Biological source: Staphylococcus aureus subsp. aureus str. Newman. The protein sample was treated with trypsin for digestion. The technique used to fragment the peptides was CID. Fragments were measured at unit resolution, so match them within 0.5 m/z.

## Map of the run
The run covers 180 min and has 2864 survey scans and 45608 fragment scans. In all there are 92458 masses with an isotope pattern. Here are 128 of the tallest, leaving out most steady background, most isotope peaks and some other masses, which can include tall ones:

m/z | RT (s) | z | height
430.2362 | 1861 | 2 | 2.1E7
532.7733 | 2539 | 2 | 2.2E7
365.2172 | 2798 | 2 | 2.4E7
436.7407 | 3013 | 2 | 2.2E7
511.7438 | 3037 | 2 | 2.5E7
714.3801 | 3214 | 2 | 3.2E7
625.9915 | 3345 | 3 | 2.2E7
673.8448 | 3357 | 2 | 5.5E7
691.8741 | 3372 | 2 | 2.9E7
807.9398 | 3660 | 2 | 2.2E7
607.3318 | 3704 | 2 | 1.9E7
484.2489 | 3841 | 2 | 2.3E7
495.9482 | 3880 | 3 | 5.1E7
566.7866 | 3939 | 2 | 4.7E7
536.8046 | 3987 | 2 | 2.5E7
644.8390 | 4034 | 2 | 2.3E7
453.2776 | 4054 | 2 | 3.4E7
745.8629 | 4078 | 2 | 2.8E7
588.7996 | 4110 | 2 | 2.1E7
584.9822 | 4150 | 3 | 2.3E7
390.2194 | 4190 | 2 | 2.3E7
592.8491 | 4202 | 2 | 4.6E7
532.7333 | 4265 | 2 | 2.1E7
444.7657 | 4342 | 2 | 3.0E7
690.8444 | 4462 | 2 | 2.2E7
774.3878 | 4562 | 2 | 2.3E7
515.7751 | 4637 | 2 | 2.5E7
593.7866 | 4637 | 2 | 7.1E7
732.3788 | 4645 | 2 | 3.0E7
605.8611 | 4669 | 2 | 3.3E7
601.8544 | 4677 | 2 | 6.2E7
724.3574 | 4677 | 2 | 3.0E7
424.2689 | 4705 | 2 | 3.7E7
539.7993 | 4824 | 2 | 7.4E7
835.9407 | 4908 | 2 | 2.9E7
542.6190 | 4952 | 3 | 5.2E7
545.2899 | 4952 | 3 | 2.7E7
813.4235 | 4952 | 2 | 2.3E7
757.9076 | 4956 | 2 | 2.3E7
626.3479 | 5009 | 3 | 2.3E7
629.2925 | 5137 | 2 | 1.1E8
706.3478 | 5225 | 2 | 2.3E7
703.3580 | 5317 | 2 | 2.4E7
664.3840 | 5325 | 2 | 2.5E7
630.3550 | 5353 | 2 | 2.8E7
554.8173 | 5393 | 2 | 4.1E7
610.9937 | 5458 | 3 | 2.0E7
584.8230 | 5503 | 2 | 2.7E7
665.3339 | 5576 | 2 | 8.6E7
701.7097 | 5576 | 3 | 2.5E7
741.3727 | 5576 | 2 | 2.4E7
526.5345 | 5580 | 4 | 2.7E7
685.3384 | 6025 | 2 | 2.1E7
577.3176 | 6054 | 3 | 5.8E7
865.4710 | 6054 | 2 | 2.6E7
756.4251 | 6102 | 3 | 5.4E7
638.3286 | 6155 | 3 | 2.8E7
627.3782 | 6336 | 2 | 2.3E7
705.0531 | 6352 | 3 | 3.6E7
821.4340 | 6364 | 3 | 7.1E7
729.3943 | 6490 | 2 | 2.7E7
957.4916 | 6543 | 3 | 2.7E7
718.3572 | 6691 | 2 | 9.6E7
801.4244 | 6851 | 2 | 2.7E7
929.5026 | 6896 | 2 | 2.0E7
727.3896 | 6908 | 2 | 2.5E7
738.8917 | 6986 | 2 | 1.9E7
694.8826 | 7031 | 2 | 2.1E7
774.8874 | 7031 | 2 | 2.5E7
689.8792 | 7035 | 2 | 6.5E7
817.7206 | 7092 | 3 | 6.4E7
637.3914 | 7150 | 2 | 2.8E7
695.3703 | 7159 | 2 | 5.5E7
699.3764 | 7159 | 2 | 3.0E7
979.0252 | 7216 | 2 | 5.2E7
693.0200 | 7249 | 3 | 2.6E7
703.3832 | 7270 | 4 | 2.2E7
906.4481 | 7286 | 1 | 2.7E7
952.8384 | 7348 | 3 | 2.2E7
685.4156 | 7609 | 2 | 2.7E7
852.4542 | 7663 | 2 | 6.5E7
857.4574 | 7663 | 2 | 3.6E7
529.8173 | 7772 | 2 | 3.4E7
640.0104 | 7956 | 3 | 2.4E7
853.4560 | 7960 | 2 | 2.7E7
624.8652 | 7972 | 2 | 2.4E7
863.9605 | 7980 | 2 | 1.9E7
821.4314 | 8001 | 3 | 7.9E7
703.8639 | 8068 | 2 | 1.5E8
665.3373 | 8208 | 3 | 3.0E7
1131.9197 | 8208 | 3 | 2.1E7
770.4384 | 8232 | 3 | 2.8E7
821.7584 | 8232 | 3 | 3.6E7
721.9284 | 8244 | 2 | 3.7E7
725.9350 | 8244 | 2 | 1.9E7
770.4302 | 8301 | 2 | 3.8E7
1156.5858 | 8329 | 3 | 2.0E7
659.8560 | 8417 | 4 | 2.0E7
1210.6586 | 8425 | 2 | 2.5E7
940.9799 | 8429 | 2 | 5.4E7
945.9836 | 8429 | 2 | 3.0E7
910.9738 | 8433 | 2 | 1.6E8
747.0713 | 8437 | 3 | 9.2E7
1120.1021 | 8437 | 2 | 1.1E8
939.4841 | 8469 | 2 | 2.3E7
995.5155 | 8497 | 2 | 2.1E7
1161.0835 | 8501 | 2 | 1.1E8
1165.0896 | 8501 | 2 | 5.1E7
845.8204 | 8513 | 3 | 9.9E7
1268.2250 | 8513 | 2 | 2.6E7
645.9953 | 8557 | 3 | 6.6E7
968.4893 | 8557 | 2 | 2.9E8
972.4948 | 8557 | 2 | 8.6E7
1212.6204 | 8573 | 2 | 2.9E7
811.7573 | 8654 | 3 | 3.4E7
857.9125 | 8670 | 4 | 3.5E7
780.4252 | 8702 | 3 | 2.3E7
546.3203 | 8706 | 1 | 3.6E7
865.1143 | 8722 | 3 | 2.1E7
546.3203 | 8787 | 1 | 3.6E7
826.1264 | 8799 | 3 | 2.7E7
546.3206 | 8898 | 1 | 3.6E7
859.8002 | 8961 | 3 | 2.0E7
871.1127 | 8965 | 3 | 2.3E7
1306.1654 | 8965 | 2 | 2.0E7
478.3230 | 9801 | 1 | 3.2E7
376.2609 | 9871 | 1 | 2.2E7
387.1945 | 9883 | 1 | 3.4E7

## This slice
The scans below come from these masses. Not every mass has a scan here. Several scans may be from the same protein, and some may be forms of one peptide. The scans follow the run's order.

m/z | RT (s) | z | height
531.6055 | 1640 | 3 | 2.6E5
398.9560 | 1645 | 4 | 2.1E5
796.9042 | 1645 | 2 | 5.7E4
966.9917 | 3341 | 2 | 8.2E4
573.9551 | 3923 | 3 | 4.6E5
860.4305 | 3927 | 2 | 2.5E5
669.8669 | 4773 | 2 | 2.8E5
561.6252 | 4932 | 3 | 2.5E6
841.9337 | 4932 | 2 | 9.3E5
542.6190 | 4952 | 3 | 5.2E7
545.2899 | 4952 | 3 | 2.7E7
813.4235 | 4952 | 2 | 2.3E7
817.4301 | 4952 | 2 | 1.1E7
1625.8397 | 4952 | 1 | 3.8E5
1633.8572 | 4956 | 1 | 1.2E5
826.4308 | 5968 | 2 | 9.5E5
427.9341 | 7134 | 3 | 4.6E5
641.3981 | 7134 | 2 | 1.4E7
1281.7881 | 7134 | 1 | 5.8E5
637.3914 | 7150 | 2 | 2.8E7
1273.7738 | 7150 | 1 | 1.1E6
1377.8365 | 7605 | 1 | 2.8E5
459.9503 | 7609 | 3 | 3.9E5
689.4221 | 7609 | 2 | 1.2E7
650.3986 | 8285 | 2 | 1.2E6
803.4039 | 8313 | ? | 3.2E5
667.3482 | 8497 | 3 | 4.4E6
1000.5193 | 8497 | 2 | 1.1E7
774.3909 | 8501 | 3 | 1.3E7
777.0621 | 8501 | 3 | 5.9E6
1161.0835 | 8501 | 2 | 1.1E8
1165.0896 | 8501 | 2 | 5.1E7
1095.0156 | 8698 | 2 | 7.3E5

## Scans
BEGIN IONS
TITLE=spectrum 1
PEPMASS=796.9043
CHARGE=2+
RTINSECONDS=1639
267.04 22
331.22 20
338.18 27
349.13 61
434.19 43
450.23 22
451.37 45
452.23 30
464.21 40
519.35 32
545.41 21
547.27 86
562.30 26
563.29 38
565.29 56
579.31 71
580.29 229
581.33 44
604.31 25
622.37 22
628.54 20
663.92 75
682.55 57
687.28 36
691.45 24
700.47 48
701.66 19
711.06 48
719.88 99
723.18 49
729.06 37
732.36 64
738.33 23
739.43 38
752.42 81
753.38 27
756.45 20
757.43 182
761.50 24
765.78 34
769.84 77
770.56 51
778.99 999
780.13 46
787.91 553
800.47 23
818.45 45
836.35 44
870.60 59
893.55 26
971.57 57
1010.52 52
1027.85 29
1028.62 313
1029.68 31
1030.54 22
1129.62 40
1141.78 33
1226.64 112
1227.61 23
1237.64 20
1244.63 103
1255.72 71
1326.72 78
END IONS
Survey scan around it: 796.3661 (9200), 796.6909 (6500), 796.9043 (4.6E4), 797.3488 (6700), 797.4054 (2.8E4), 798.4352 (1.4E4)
Suggested sequence: EHANIGTIGHVDHGK[Label:13C(6)15N(2)]
Certainty: firm
Peak annotations:
  787.91 precursor-H2O^2
  1028.62 y10
  757.43 y7
  1226.64 b12-H2O
  1244.63 b12
  719.88 b14^2
  547.27 b5-H2O
  1326.72 y13
  663.92 y13^2
  1255.72 y12
  349.13 y3
  870.60 y8
  971.57 y9
  565.29 b5
  1010.52 y10-H2O
  700.47 y6
  818.45 b8-H2O
  836.35 b8
  434.19 b4-H2O
  464.21 y4
  1129.62 b11
  739.43 y7-H2O
  563.29 y5
  1141.78 y11
  1029.68 y10+i
  452.23 b4
  338.18 b3
  893.55 b9
  604.31 b6-H2O
  622.37 b6
  267.04 b2
  1030.54 b10
  545.41 y5-H2O
  331.22 y3-H2O
  1237.64 y12-H2O
  701.66 y6+i

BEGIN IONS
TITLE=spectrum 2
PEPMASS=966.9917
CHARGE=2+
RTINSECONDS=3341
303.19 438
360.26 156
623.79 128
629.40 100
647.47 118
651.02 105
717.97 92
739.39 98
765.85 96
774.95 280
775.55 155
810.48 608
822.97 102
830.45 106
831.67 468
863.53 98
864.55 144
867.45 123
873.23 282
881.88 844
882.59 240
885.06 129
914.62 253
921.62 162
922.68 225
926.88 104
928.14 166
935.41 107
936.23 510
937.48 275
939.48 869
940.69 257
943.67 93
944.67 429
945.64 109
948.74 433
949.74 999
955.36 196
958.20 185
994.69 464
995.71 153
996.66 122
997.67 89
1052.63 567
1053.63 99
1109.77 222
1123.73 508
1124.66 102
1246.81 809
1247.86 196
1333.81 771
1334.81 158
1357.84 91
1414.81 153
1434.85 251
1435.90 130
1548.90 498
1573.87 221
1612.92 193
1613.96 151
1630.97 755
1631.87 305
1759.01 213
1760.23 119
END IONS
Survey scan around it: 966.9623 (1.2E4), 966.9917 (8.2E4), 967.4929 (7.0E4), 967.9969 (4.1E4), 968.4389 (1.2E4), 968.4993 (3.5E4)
Suggested sequence: GITINTSH[Carbamidomethyl]IEYQTDKR
Certainty: fair
Peak annotations:
  939.48 y7
  881.88 y14^2 or b8
  1246.81 y9
  1333.81 y10
  1630.97 b14
  810.48 y6
  1052.63 y8
  1123.73 b10
  1548.90 y12
  831.67 y13^2
  994.69 b9
  303.19 y2
  1631.87 b14+i
  774.95 y12^2
  1434.85 y11
  1759.01 b15
  1247.86 y9+i
  1612.92 b14-H2O
  958.20 precursor-H2O^2
  921.62 y7-H2O
  1334.81 y10+i
  995.71 b9+i
  1414.81 b12
  1613.96 b14-H2O+i
  864.55 b8-NH3
  1435.90 y11+i
  647.47 y5
  1124.66 b10+i
  629.40 y5-H2O
  1053.63 y8+i
  863.53 b8-H2O
  717.97 y11^2

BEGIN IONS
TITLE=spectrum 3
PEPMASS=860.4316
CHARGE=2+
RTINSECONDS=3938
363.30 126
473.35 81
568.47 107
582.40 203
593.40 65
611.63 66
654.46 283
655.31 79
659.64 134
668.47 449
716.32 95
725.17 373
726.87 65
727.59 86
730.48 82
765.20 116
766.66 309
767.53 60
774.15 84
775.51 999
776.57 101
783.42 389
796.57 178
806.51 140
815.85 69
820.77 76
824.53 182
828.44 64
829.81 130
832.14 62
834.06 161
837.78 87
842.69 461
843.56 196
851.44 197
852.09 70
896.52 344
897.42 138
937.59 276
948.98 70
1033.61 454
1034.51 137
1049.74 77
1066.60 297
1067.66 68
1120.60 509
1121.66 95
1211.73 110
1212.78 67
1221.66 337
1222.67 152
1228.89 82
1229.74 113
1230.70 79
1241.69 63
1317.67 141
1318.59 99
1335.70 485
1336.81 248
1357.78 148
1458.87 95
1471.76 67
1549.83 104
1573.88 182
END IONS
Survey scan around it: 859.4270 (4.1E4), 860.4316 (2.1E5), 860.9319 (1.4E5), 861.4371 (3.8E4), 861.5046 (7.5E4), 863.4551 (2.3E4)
Suggested sequence: GITINTSHIEYQTDK
Certainty: firm
Peak annotations:
  775.51 y13^2
  1120.60 y9
  1335.70 y11
  1033.61 y8
  668.47 y11^2
  783.42 y6
  725.17 y12^2
  896.52 y7
  1221.66 y10
  766.66 y13-H2O^2
  1066.60 b10
  654.46 y5
  937.59 b9
  1336.81 y11+i
  582.40 b6-H2O
  851.44 precursor-H2O^2
  1573.88 b14
  824.53 b8
  1222.67 y10+i
  1357.78 b12
  1317.67 y11-H2O
  806.51 b8-H2O
  897.42 y7+i
  1034.51 y8+i
  363.30 y3
  1229.74 b11
  1211.73 b11-H2O
  1549.83 y13
  1318.59 y11-H2O+i
  1458.87 b13
  1121.66 y9+i
  473.35 y4-H2O
  1230.70 b11+i
  655.31 y5+i
  1049.74 b10-NH3
  1067.66 b10+i
  611.63 y10^2
  832.14 y14^2

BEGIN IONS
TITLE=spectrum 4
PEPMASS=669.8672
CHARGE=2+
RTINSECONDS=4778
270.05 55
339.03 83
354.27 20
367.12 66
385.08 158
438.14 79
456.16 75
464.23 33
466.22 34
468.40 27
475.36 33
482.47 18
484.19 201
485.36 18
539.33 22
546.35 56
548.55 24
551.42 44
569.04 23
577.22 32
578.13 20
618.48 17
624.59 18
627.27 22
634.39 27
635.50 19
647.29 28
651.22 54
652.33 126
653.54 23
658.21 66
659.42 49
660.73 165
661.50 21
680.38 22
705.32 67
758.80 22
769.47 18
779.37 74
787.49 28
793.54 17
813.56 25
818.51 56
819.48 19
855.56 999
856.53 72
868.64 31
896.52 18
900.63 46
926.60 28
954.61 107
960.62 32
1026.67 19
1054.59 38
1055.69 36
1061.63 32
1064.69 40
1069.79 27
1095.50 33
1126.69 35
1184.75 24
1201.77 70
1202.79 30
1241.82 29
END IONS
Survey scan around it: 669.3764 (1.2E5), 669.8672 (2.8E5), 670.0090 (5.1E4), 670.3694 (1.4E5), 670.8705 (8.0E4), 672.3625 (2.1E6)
Suggested sequence: PGDDVPVIAGSALK
Certainty: firm
Peak annotations:
  855.56 y9
  484.19 b5
  660.73 precursor-H2O^2
  385.08 b4
  652.33 a7
  954.61 y10
  456.16 a5
  856.53 y9+i
  367.12 b4-H2O
  546.35 y6
  270.05 b3
  466.22 b5-H2O
  475.36 y5
  1061.63 b12-H2O
  1241.82 y13
  1184.75 y12
  680.38 b7
  485.36 b5+i

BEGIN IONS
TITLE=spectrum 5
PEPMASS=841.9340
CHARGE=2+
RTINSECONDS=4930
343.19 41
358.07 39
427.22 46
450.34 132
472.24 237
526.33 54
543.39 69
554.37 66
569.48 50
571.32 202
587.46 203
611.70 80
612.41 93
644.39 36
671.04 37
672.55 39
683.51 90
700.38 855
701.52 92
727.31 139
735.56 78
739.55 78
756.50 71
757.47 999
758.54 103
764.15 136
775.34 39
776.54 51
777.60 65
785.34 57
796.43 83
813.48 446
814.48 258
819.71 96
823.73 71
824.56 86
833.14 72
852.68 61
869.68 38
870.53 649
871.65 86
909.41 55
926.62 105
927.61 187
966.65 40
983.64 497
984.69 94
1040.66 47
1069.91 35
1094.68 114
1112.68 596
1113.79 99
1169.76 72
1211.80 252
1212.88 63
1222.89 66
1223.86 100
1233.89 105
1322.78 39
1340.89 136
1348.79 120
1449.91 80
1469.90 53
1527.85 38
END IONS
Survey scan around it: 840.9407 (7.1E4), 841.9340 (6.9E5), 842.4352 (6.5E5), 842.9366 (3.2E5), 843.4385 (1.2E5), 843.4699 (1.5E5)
Suggested sequence: [Carbamidomethyl]-VGEEVEIIGLHDTSK
Certainty: good
Peak annotations:
  757.47 y7
  700.38 b6 or y6
  870.53 y8
  1112.68 y10
  983.64 y9
  813.48 b7
  814.48 b7+i
  1211.80 y11
  472.24 b4
  587.46 y5
  571.32 b5
  764.15 y14^2
  1340.89 y12
  450.34 y4
  1348.79 b12
  1094.68 y10-H2O
  926.62 b8
  758.54 y7+i
  1113.79 y10+i
  984.69 y9+i
  683.51 y6-NH3
  871.65 y8+i
  1449.91 b13
  739.55 y7-H2O
  735.56 y13^2
  833.14 precursor-H2O^2
  543.39 a5
  554.37 b5-NH3
  1212.88 y11+i
  852.68 y8-H2O
  1469.90 y13
  569.48 y5-H2O
  343.19 b3
  966.65 y9-NH3
  1322.78 y12-H2O
  672.55 a6
  671.04 y12^2

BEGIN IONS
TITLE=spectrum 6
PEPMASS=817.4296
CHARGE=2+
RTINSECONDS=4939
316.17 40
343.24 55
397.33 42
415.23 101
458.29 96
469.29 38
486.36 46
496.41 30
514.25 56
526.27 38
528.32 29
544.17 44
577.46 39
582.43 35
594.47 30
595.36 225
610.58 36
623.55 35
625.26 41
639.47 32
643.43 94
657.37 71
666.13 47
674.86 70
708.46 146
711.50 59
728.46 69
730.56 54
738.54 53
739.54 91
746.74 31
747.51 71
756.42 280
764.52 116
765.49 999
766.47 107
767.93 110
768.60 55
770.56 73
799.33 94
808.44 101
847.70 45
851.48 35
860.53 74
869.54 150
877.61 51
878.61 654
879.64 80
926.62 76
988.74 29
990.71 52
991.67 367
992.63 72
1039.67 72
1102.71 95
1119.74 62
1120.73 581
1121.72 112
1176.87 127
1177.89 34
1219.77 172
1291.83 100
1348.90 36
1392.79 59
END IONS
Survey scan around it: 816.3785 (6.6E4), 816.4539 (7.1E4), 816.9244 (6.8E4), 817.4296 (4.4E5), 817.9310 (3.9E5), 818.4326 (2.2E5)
Suggested sequence: VGEEVEIIGLHDTSK[Label:13C(6)15N(2)]
Certainty: firm
Peak annotations:
  765.49 y7
  878.61 y8
  1120.73 y10
  991.67 y9
  756.42 b7
  595.36 y5
  1219.77 y11
  869.54 b8
  708.46 y6
  1176.87 b11
  1121.72 y10+i
  767.93 y14^2
  766.47 y7+i
  415.23 b4
  808.44 precursor-H2O^2
  1291.83 b12
  458.29 y4
  1102.71 y10-H2O
  643.43 b6
  739.54 y13^2
  879.64 y8+i
  926.62 b9
  860.53 y8-H2O
  1039.67 b10
  992.63 y9+i
  747.51 y7-H2O
  728.46 a7
  1392.79 b13
  514.25 b5
  343.24 y3
  738.54 b7-H2O
  486.36 a5
  397.33 b4-H2O
  577.46 y5-H2O
  610.58 y11^2
  1348.90 y12
  851.48 b8-H2O
  1177.89 b11+i

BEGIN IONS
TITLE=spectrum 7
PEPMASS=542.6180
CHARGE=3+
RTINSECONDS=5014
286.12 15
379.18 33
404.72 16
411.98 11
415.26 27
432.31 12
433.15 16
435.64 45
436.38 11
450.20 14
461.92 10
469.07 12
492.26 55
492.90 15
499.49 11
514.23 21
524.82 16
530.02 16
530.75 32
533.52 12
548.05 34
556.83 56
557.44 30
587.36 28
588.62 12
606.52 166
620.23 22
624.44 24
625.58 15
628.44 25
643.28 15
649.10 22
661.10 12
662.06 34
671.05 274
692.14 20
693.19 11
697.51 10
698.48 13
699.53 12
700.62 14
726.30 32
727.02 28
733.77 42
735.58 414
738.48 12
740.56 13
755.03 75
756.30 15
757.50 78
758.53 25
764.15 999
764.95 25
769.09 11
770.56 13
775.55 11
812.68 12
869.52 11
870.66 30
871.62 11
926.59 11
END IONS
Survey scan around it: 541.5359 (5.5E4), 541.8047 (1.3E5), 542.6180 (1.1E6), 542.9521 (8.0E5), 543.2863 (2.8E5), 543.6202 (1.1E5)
Against scan 5, the neutral mass is about 57.02 Da lighter. The peaks in common include that scan's y5, y7, y8, y12^2, y13^2 and y14^2. Moved by the same mass: scan 5's b4 to 415.26, b5 to 514.23.
Suggested sequence: VGEEVEIIGLHDTSK
Certainty: firm
Peak annotations:
  764.15 y14^2
  735.58 y13^2
  671.05 y12^2
  606.52 y11^2
  757.50 y7
  556.83 y10^2
  492.26 y9^2
  870.66 y8
  587.36 y5
  415.26 b4
  758.53 y7+i
  514.23 b5
  871.62 y8+i

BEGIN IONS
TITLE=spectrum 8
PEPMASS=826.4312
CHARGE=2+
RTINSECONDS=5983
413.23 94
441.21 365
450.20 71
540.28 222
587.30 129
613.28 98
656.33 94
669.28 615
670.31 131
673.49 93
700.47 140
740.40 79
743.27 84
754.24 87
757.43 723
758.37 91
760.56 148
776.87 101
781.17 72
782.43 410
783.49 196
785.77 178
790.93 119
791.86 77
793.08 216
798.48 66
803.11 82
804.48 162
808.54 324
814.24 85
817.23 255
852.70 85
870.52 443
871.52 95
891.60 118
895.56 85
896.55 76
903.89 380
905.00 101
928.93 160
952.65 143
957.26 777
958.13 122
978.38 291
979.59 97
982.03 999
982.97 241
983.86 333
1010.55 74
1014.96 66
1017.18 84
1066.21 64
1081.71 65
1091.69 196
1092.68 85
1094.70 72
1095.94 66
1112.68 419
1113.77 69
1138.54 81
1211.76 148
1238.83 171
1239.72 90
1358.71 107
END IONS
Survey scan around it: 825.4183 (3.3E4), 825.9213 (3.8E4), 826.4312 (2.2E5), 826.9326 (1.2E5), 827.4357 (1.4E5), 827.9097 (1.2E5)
Relative to scan 7, this peptide measures about 26.02 Da heavier. Shared peaks include scan 7's y5, y7 and y8. Shifted by that mass: scan 7's b4 to 441.21, b5 to 540.28.
Suggested sequence: [Delta:H(2)C(2)]-VGEEVEIIGLHDTSK
Certainty: fair
Peak annotations:
  757.43 y7
  669.28 b6
  870.52 y8
  1112.68 y10
  782.43 b7
  441.21 b4
  540.28 b5
  783.49 b7+i
  1211.76 y11
  952.65 b9
  700.47 y6
  670.31 b6+i
  587.30 y5
  871.52 y8+i
  413.23 a4
  758.37 y7+i
  895.56 b8
  740.40 y7-NH3
  1094.70 y10-H2O
  450.20 y4
  1113.77 y10+i

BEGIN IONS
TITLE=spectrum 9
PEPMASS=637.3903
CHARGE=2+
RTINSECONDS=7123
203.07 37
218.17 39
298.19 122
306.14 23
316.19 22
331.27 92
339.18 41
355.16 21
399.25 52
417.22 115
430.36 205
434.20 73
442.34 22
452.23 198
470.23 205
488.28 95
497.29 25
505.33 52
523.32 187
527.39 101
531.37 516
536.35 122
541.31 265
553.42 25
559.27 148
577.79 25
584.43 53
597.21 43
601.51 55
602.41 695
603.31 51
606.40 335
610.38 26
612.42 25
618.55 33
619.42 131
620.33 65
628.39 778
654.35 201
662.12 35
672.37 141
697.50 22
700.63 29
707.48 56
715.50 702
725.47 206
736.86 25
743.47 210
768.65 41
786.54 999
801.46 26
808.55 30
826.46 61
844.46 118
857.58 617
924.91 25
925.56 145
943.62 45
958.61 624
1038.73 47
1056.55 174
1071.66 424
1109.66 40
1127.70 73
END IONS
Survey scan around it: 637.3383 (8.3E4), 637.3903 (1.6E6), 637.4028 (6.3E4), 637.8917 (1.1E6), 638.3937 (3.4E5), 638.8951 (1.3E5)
Suggested sequence: TTLTAAIATVLAK
Certainty: firm
Peak annotations:
  786.54 y8
  628.39 precursor-H2O^2
  715.50 y7
  602.41 y6
  958.61 y10
  857.58 y9
  531.37 y5
  1071.66 y11
  541.31 b6-H2O
  743.47 b8
  725.47 b8-H2O
  430.36 y4
  470.23 b5-H2O
  654.35 b7-H2O
  1056.55 b11
  559.27 b6
  925.56 b10-H2O
  672.37 b7
  298.19 b3-H2O
  536.35 y11^2
  844.46 b9
  417.22 b4
  527.39 y11-H2O^2
  488.28 b5
  331.27 y3
  1127.70 b12
  826.46 b9-H2O
  584.43 y6-H2O
  399.25 b4-H2O
  603.31 y6+i
  1038.73 b11-H2O
  943.62 b10
  1109.66 b12-H2O
  218.17 y2
  203.07 b2
  697.50 y7-H2O
  316.19 b3

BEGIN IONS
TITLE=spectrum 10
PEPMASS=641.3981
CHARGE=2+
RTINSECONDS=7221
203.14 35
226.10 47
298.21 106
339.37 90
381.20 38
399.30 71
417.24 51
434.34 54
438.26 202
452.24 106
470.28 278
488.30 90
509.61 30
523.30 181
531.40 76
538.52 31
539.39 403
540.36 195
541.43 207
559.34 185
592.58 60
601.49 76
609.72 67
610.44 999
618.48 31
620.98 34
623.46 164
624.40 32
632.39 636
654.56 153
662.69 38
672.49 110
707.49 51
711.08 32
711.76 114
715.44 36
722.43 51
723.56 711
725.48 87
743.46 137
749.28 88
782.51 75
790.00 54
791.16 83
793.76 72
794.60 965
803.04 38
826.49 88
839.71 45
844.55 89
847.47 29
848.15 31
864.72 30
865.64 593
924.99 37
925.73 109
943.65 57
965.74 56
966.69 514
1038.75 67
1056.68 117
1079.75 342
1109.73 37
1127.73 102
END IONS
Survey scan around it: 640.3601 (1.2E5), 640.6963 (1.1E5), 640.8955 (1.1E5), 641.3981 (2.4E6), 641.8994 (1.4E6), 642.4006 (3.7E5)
Relative to scan 9, this peptide measures about 8.02 Da heavier. Shared peaks include scan 9's b5, b6, b7, b8, b9, b10, b11 and b12. Moved by the same mass: scan 9's y2 to 226.10, y3 to 339.37, y4 to 438.26, y5 to 539.39, y6 to 610.44.
Suggested sequence: TTLTAAIATVLAK[Label:13C(6)15N(2)]
Certainty: firm
Peak annotations:
  610.44 y6
  794.60 y8
  723.56 y7
  632.39 precursor-H2O^2
  865.64 y9
  966.69 y10
  539.39 y5
  1079.75 y11
  470.28 b5-H2O
  541.43 b6-H2O
  438.26 y4
  540.36 y5+i
  559.34 b6
  743.46 b8
  1056.68 b11
  672.49 b7
  298.21 b3-H2O
  1127.73 b12
  488.30 b5
  339.37 y3
  844.55 b9
  826.49 b9-H2O
  725.48 b8-H2O
  399.30 b4-H2O
  1038.75 b11-H2O
  592.58 y6-H2O
  943.65 b10
  417.24 b4
  226.10 y2
  1109.73 b12-H2O
  715.44 a8
  203.14 b2

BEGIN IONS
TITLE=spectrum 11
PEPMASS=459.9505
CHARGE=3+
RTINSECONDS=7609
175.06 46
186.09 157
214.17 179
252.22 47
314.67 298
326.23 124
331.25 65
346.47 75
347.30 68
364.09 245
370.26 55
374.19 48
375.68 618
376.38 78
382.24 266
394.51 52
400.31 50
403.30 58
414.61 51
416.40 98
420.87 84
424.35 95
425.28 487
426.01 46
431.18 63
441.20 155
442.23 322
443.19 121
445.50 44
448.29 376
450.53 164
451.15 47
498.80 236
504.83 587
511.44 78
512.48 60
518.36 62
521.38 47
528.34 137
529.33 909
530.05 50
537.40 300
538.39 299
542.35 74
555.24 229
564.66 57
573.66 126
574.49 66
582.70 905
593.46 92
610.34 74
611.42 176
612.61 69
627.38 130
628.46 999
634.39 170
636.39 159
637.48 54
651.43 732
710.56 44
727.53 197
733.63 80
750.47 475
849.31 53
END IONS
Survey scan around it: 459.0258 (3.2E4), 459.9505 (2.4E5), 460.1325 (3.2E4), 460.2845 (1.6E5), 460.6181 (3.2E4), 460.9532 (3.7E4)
Suggested sequence: NVGVPALVVFLNK[Label:13C(6)15N(2)]
Certainty: firm
Peak annotations:
  628.46 y5
  529.33 y4
  582.70 y11^2
  651.43 b7
  375.68 b8^2
  504.83 y9^2
  425.28 b9^2
  750.47 b8
  314.67 y5^2
  382.24 y3
  498.80 b10^2
  555.24 b11^2
  727.53 y6
  214.17 b2
  611.42 y5-NH3
  634.39 b7-NH3
  326.23 b7^2
  416.40 b9-H2O^2
  420.87 y7^2
  511.44 y4-H2O
  370.26 b4
  252.22 y2-NH3

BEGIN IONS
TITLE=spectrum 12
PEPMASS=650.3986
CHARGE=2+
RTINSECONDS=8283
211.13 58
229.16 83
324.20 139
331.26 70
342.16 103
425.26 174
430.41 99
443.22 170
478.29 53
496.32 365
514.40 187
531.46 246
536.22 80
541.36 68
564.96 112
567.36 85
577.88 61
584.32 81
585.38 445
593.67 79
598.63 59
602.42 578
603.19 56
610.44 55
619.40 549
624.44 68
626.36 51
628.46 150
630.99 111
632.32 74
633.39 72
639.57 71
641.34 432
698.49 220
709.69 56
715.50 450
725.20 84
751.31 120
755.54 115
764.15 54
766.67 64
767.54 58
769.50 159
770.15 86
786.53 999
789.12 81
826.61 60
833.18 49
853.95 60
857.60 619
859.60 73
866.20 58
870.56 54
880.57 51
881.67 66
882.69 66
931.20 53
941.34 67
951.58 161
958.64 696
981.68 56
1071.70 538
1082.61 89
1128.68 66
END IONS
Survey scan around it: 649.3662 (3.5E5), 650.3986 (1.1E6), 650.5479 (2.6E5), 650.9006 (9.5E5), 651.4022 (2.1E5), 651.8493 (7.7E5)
Relative to scan 9, the neutral mass is about 26.02 Da heavier. The peaks in common include scan 9's y4, y5, y6, y7, y8, y9, y10 and y11. Moved by the same mass: scan 9's b2 to 229.16, b3 to 342.16, b4 to 443.22, b6 to 585.38, b7 to 698.49.
Suggested sequence: [Delta:H(2)C(2)]-TTLTAAIATVLAK
Certainty: fair
Peak annotations:
  786.53 y8
  958.64 y10
  857.60 y9
  602.42 y6
  1071.70 y11
  715.50 y7
  585.38 b6
  641.34 precursor-H2O^2
  496.32 b5-H2O
  531.46 y5
  698.49 b7
  514.40 b5 or y5-NH3
  425.26 b4-H2O
  443.22 b4
  951.58 b10-H2O
  769.50 b8
  324.20 b3-H2O
  342.16 b3
  430.41 y4
  1082.61 b11
  567.36 b6-H2O
  229.16 b2
  331.26 y3
  211.13 b2-H2O
  870.56 b9

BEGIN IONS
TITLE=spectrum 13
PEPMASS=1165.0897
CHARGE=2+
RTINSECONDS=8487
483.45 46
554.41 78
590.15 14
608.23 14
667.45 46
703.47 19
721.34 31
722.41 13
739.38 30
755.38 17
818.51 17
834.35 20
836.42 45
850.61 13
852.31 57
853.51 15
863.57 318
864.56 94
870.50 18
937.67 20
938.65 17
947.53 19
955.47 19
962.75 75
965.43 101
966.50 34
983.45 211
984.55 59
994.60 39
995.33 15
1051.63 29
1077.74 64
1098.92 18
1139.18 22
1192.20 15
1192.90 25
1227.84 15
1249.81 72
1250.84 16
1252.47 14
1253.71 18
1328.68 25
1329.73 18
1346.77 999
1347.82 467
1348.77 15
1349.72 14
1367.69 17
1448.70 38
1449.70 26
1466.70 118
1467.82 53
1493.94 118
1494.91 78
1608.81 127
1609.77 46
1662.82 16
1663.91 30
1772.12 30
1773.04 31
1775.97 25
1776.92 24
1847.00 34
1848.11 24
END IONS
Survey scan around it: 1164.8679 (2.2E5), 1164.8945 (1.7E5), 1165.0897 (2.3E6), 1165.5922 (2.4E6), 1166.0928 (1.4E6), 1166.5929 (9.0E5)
Suggested sequence: DLLSEYDFPGDDVPVIAGSALK[Label:13C(6)15N(2)]
Certainty: firm
Peak annotations:
  1346.77 y14
  1347.82 y14+i
  863.57 y9
  983.45 b8
  1608.81 y16
  1493.94 y15
  1466.70 b13
  965.43 b8-H2O
  864.56 y9+i
  554.41 y6
  1494.91 y15+i
  962.75 y10
  1249.81 y13
  1077.74 y11
  984.55 b8+i
  1467.82 b13+i
  667.45 y7
  483.45 y5
  1609.77 y16+i
  836.42 b7
  994.60 y19^2
  1448.70 b13-H2O
  1847.00 b17
  721.34 b6
  1328.68 y14-H2O
  1775.97 b16
  1776.92 b16+i
  1848.11 b17+i
  1250.84 y13+i
  1662.82 b15
  722.41 b6+i

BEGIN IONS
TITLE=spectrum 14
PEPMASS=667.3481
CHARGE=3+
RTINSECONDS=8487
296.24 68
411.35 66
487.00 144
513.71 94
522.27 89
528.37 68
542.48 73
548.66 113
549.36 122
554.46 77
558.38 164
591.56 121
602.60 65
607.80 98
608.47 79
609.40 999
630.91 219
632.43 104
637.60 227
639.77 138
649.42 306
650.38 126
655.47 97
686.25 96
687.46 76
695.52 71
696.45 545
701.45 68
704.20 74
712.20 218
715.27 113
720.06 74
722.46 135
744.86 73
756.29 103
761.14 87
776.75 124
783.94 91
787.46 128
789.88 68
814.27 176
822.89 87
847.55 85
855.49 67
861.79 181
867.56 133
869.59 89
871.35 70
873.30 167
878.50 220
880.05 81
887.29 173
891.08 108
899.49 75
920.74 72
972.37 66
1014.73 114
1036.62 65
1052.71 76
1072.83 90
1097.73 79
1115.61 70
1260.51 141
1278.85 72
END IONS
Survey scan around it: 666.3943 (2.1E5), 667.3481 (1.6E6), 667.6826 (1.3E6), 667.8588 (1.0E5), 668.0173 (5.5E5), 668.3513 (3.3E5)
Suggested sequence: ILELMEAVDTYIPTPER[Label:13C(6)15N(4)]
Certainty: firm
Peak annotations:
  609.40 y5
  696.45 b12^2
  878.50 y15-H2O^2
  630.91 b11-H2O^2
  558.38 b10^2
  639.77 b11^2
  722.46 y6
  867.56 y7-H2O
  549.36 b10-H2O^2
  1014.73 b9
  822.89 y14^2
  1097.73 b10-H2O
  744.86 b13^2
  542.48 y9-H2O^2
  1278.85 b11
  1115.61 b10
  296.24 y2-H2O
  411.35 y3

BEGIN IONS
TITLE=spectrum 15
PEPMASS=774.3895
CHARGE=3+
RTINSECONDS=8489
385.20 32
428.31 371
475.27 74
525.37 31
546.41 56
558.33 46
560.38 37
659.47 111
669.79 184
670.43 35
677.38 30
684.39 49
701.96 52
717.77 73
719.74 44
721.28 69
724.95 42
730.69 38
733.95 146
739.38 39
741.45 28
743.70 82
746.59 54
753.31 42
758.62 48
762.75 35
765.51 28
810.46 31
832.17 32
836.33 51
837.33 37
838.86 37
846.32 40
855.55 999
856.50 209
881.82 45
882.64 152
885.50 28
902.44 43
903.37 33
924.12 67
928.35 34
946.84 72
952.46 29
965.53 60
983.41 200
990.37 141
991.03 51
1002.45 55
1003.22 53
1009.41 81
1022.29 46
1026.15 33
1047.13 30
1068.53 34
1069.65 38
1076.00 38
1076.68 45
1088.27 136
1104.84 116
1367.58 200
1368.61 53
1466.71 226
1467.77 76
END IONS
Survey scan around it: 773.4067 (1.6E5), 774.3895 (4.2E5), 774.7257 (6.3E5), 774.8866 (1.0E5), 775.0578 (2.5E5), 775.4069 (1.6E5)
Against scan 13, the neutral mass is about 8.02 Da lighter. Shared peaks include that scan's b6, b7, b8 and b13. Shifted by that mass: scan 13's y5 to 475.27, y6 to 546.41, y7 to 659.47, y9 to 855.55, y11 to 1069.65.
Suggested sequence: DLLSEYDFPGDDVPVIAGSALK
Certainty: firm
Peak annotations:
  855.55 y9
  428.31 y9^2
  1466.71 b13
  856.50 y9+i
  983.41 b8
  1367.58 b12
  669.79 y14^2
  882.64 y17^2
  733.95 b13^2
  990.37 y19^2
  1088.27 b21^2
  659.47 y7
  743.70 y15^2
  475.27 y5
  721.28 b6
  924.12 b17^2
  965.53 b8-H2O
  546.41 y6
  1368.61 b12+i
  836.33 b7
  684.39 b12^2
  758.62 y8
  558.33 b5
  1069.65 y11
  1047.13 y20^2
  952.46 b18^2
  741.45 y8-NH3

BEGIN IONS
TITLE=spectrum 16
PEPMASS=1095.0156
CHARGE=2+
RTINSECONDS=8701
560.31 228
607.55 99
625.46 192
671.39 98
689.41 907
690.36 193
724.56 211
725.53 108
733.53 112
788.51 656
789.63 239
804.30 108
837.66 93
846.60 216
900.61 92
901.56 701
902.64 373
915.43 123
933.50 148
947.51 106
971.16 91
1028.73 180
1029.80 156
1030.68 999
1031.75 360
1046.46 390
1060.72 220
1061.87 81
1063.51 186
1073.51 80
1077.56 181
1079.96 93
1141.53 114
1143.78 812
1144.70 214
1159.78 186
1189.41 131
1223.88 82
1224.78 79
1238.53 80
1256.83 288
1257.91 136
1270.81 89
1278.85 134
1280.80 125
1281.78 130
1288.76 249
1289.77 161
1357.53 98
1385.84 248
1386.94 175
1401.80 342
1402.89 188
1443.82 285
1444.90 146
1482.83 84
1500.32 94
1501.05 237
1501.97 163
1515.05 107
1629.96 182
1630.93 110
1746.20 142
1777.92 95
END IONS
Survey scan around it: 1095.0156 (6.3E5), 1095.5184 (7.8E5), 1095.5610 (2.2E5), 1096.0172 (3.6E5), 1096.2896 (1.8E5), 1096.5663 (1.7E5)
Suggested sequence: VDMVDDEELLELVEM[Oxidation]EVR[Label:13C(6)15N(4)]
Certainty: firm
Peak annotations:
  1030.68 y8
  689.41 y5
  1143.78 y9
  901.56 y7
  788.51 y6
  1046.46 b9
  902.64 y7+i
  1031.75 y8+i
  1401.80 b12
  1256.83 y10
  1288.76 b11
  1385.84 y11
  789.63 y6+i
  560.31 y4 or b5
  1144.70 y9+i
  690.36 y5+i
  1402.89 b12+i
  1159.78 b10
  1629.96 y13
  1386.94 y11+i
  1289.77 b11+i
  933.50 b8
  1257.91 y10+i
  915.43 b8-H2O
  1630.93 y13+i
  804.30 b7
  671.39 y5-H2O
  1482.83 b13-H2O

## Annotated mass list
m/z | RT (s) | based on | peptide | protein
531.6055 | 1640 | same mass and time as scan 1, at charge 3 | EHANIGTIGHVDHGK[Label:13C(6)15N(2)] | tuf
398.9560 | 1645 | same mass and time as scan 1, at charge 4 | EHANIGTIGHVDHGK[Label:13C(6)15N(2)] | tuf
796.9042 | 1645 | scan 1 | EHANIGTIGHVDHGK[Label:13C(6)15N(2)] | tuf
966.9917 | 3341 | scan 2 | GITINTSH[Carbamidomethyl]IEYQTDKR (uncertain) | tuf, if the peptide is right
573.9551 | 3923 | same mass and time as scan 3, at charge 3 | GITINTSHIEYQTDK | tuf
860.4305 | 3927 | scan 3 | GITINTSHIEYQTDK | tuf
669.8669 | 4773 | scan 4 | PGDDVPVIAGSALK | tuf
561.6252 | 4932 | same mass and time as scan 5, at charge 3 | [Carbamidomethyl]-VGEEVEIIGLHDTSK | tuf
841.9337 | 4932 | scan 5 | [Carbamidomethyl]-VGEEVEIIGLHDTSK | tuf
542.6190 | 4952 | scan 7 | VGEEVEIIGLHDTSK | tuf
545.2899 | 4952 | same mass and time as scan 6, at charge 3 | VGEEVEIIGLHDTSK[Label:13C(6)15N(2)] | tuf
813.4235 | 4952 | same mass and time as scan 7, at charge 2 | VGEEVEIIGLHDTSK | tuf
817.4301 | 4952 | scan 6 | VGEEVEIIGLHDTSK[Label:13C(6)15N(2)] | tuf
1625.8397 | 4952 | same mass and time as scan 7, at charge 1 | VGEEVEIIGLHDTSK | tuf
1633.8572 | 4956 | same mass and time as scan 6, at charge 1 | VGEEVEIIGLHDTSK[Label:13C(6)15N(2)] | tuf
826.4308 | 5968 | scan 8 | [Delta:H(2)C(2)]-VGEEVEIIGLHDTSK (uncertain) | tuf, if the peptide is right
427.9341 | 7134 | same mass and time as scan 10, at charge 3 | TTLTAAIATVLAK[Label:13C(6)15N(2)] | tuf
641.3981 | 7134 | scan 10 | TTLTAAIATVLAK[Label:13C(6)15N(2)] | tuf
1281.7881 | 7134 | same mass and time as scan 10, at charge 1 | TTLTAAIATVLAK[Label:13C(6)15N(2)] | tuf
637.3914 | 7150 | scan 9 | TTLTAAIATVLAK | tuf
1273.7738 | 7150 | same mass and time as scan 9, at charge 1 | TTLTAAIATVLAK | tuf
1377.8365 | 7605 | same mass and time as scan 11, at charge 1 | NVGVPALVVFLNK[Label:13C(6)15N(2)] | tuf
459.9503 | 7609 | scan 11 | NVGVPALVVFLNK[Label:13C(6)15N(2)] | tuf
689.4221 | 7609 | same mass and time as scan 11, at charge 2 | NVGVPALVVFLNK[Label:13C(6)15N(2)] | tuf
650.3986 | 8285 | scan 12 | [Delta:H(2)C(2)]-TTLTAAIATVLAK (uncertain) | tuf, if the peptide is right
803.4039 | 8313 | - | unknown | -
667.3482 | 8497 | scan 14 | ILELMEAVDTYIPTPER[Label:13C(6)15N(4)] | tuf
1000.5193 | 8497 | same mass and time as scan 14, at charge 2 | ILELMEAVDTYIPTPER[Label:13C(6)15N(4)] | tuf
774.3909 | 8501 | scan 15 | DLLSEYDFPGDDVPVIAGSALK | tuf
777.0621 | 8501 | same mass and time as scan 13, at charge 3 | DLLSEYDFPGDDVPVIAGSALK[Label:13C(6)15N(2)] | tuf
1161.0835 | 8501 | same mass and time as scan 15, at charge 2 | DLLSEYDFPGDDVPVIAGSALK | tuf
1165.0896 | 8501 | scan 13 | DLLSEYDFPGDDVPVIAGSALK[Label:13C(6)15N(2)] | tuf
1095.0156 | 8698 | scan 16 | VDMVDDEELLELVEM[Oxidation]EVR[Label:13C(6)15N(4)] | tuf

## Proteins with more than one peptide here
- Scans 1, 3, 4, 5, 6, 7, 9, 10, 11, 13, 14, 15 and 16: 9 peptides of Elongation factor Tu (tuf, A6QEK0). These scans cover residues 11-38, 60-74, 125-177, 189-205 and 239-253 of its 394 residues. Scans 2, 8 and 12 may belong here too.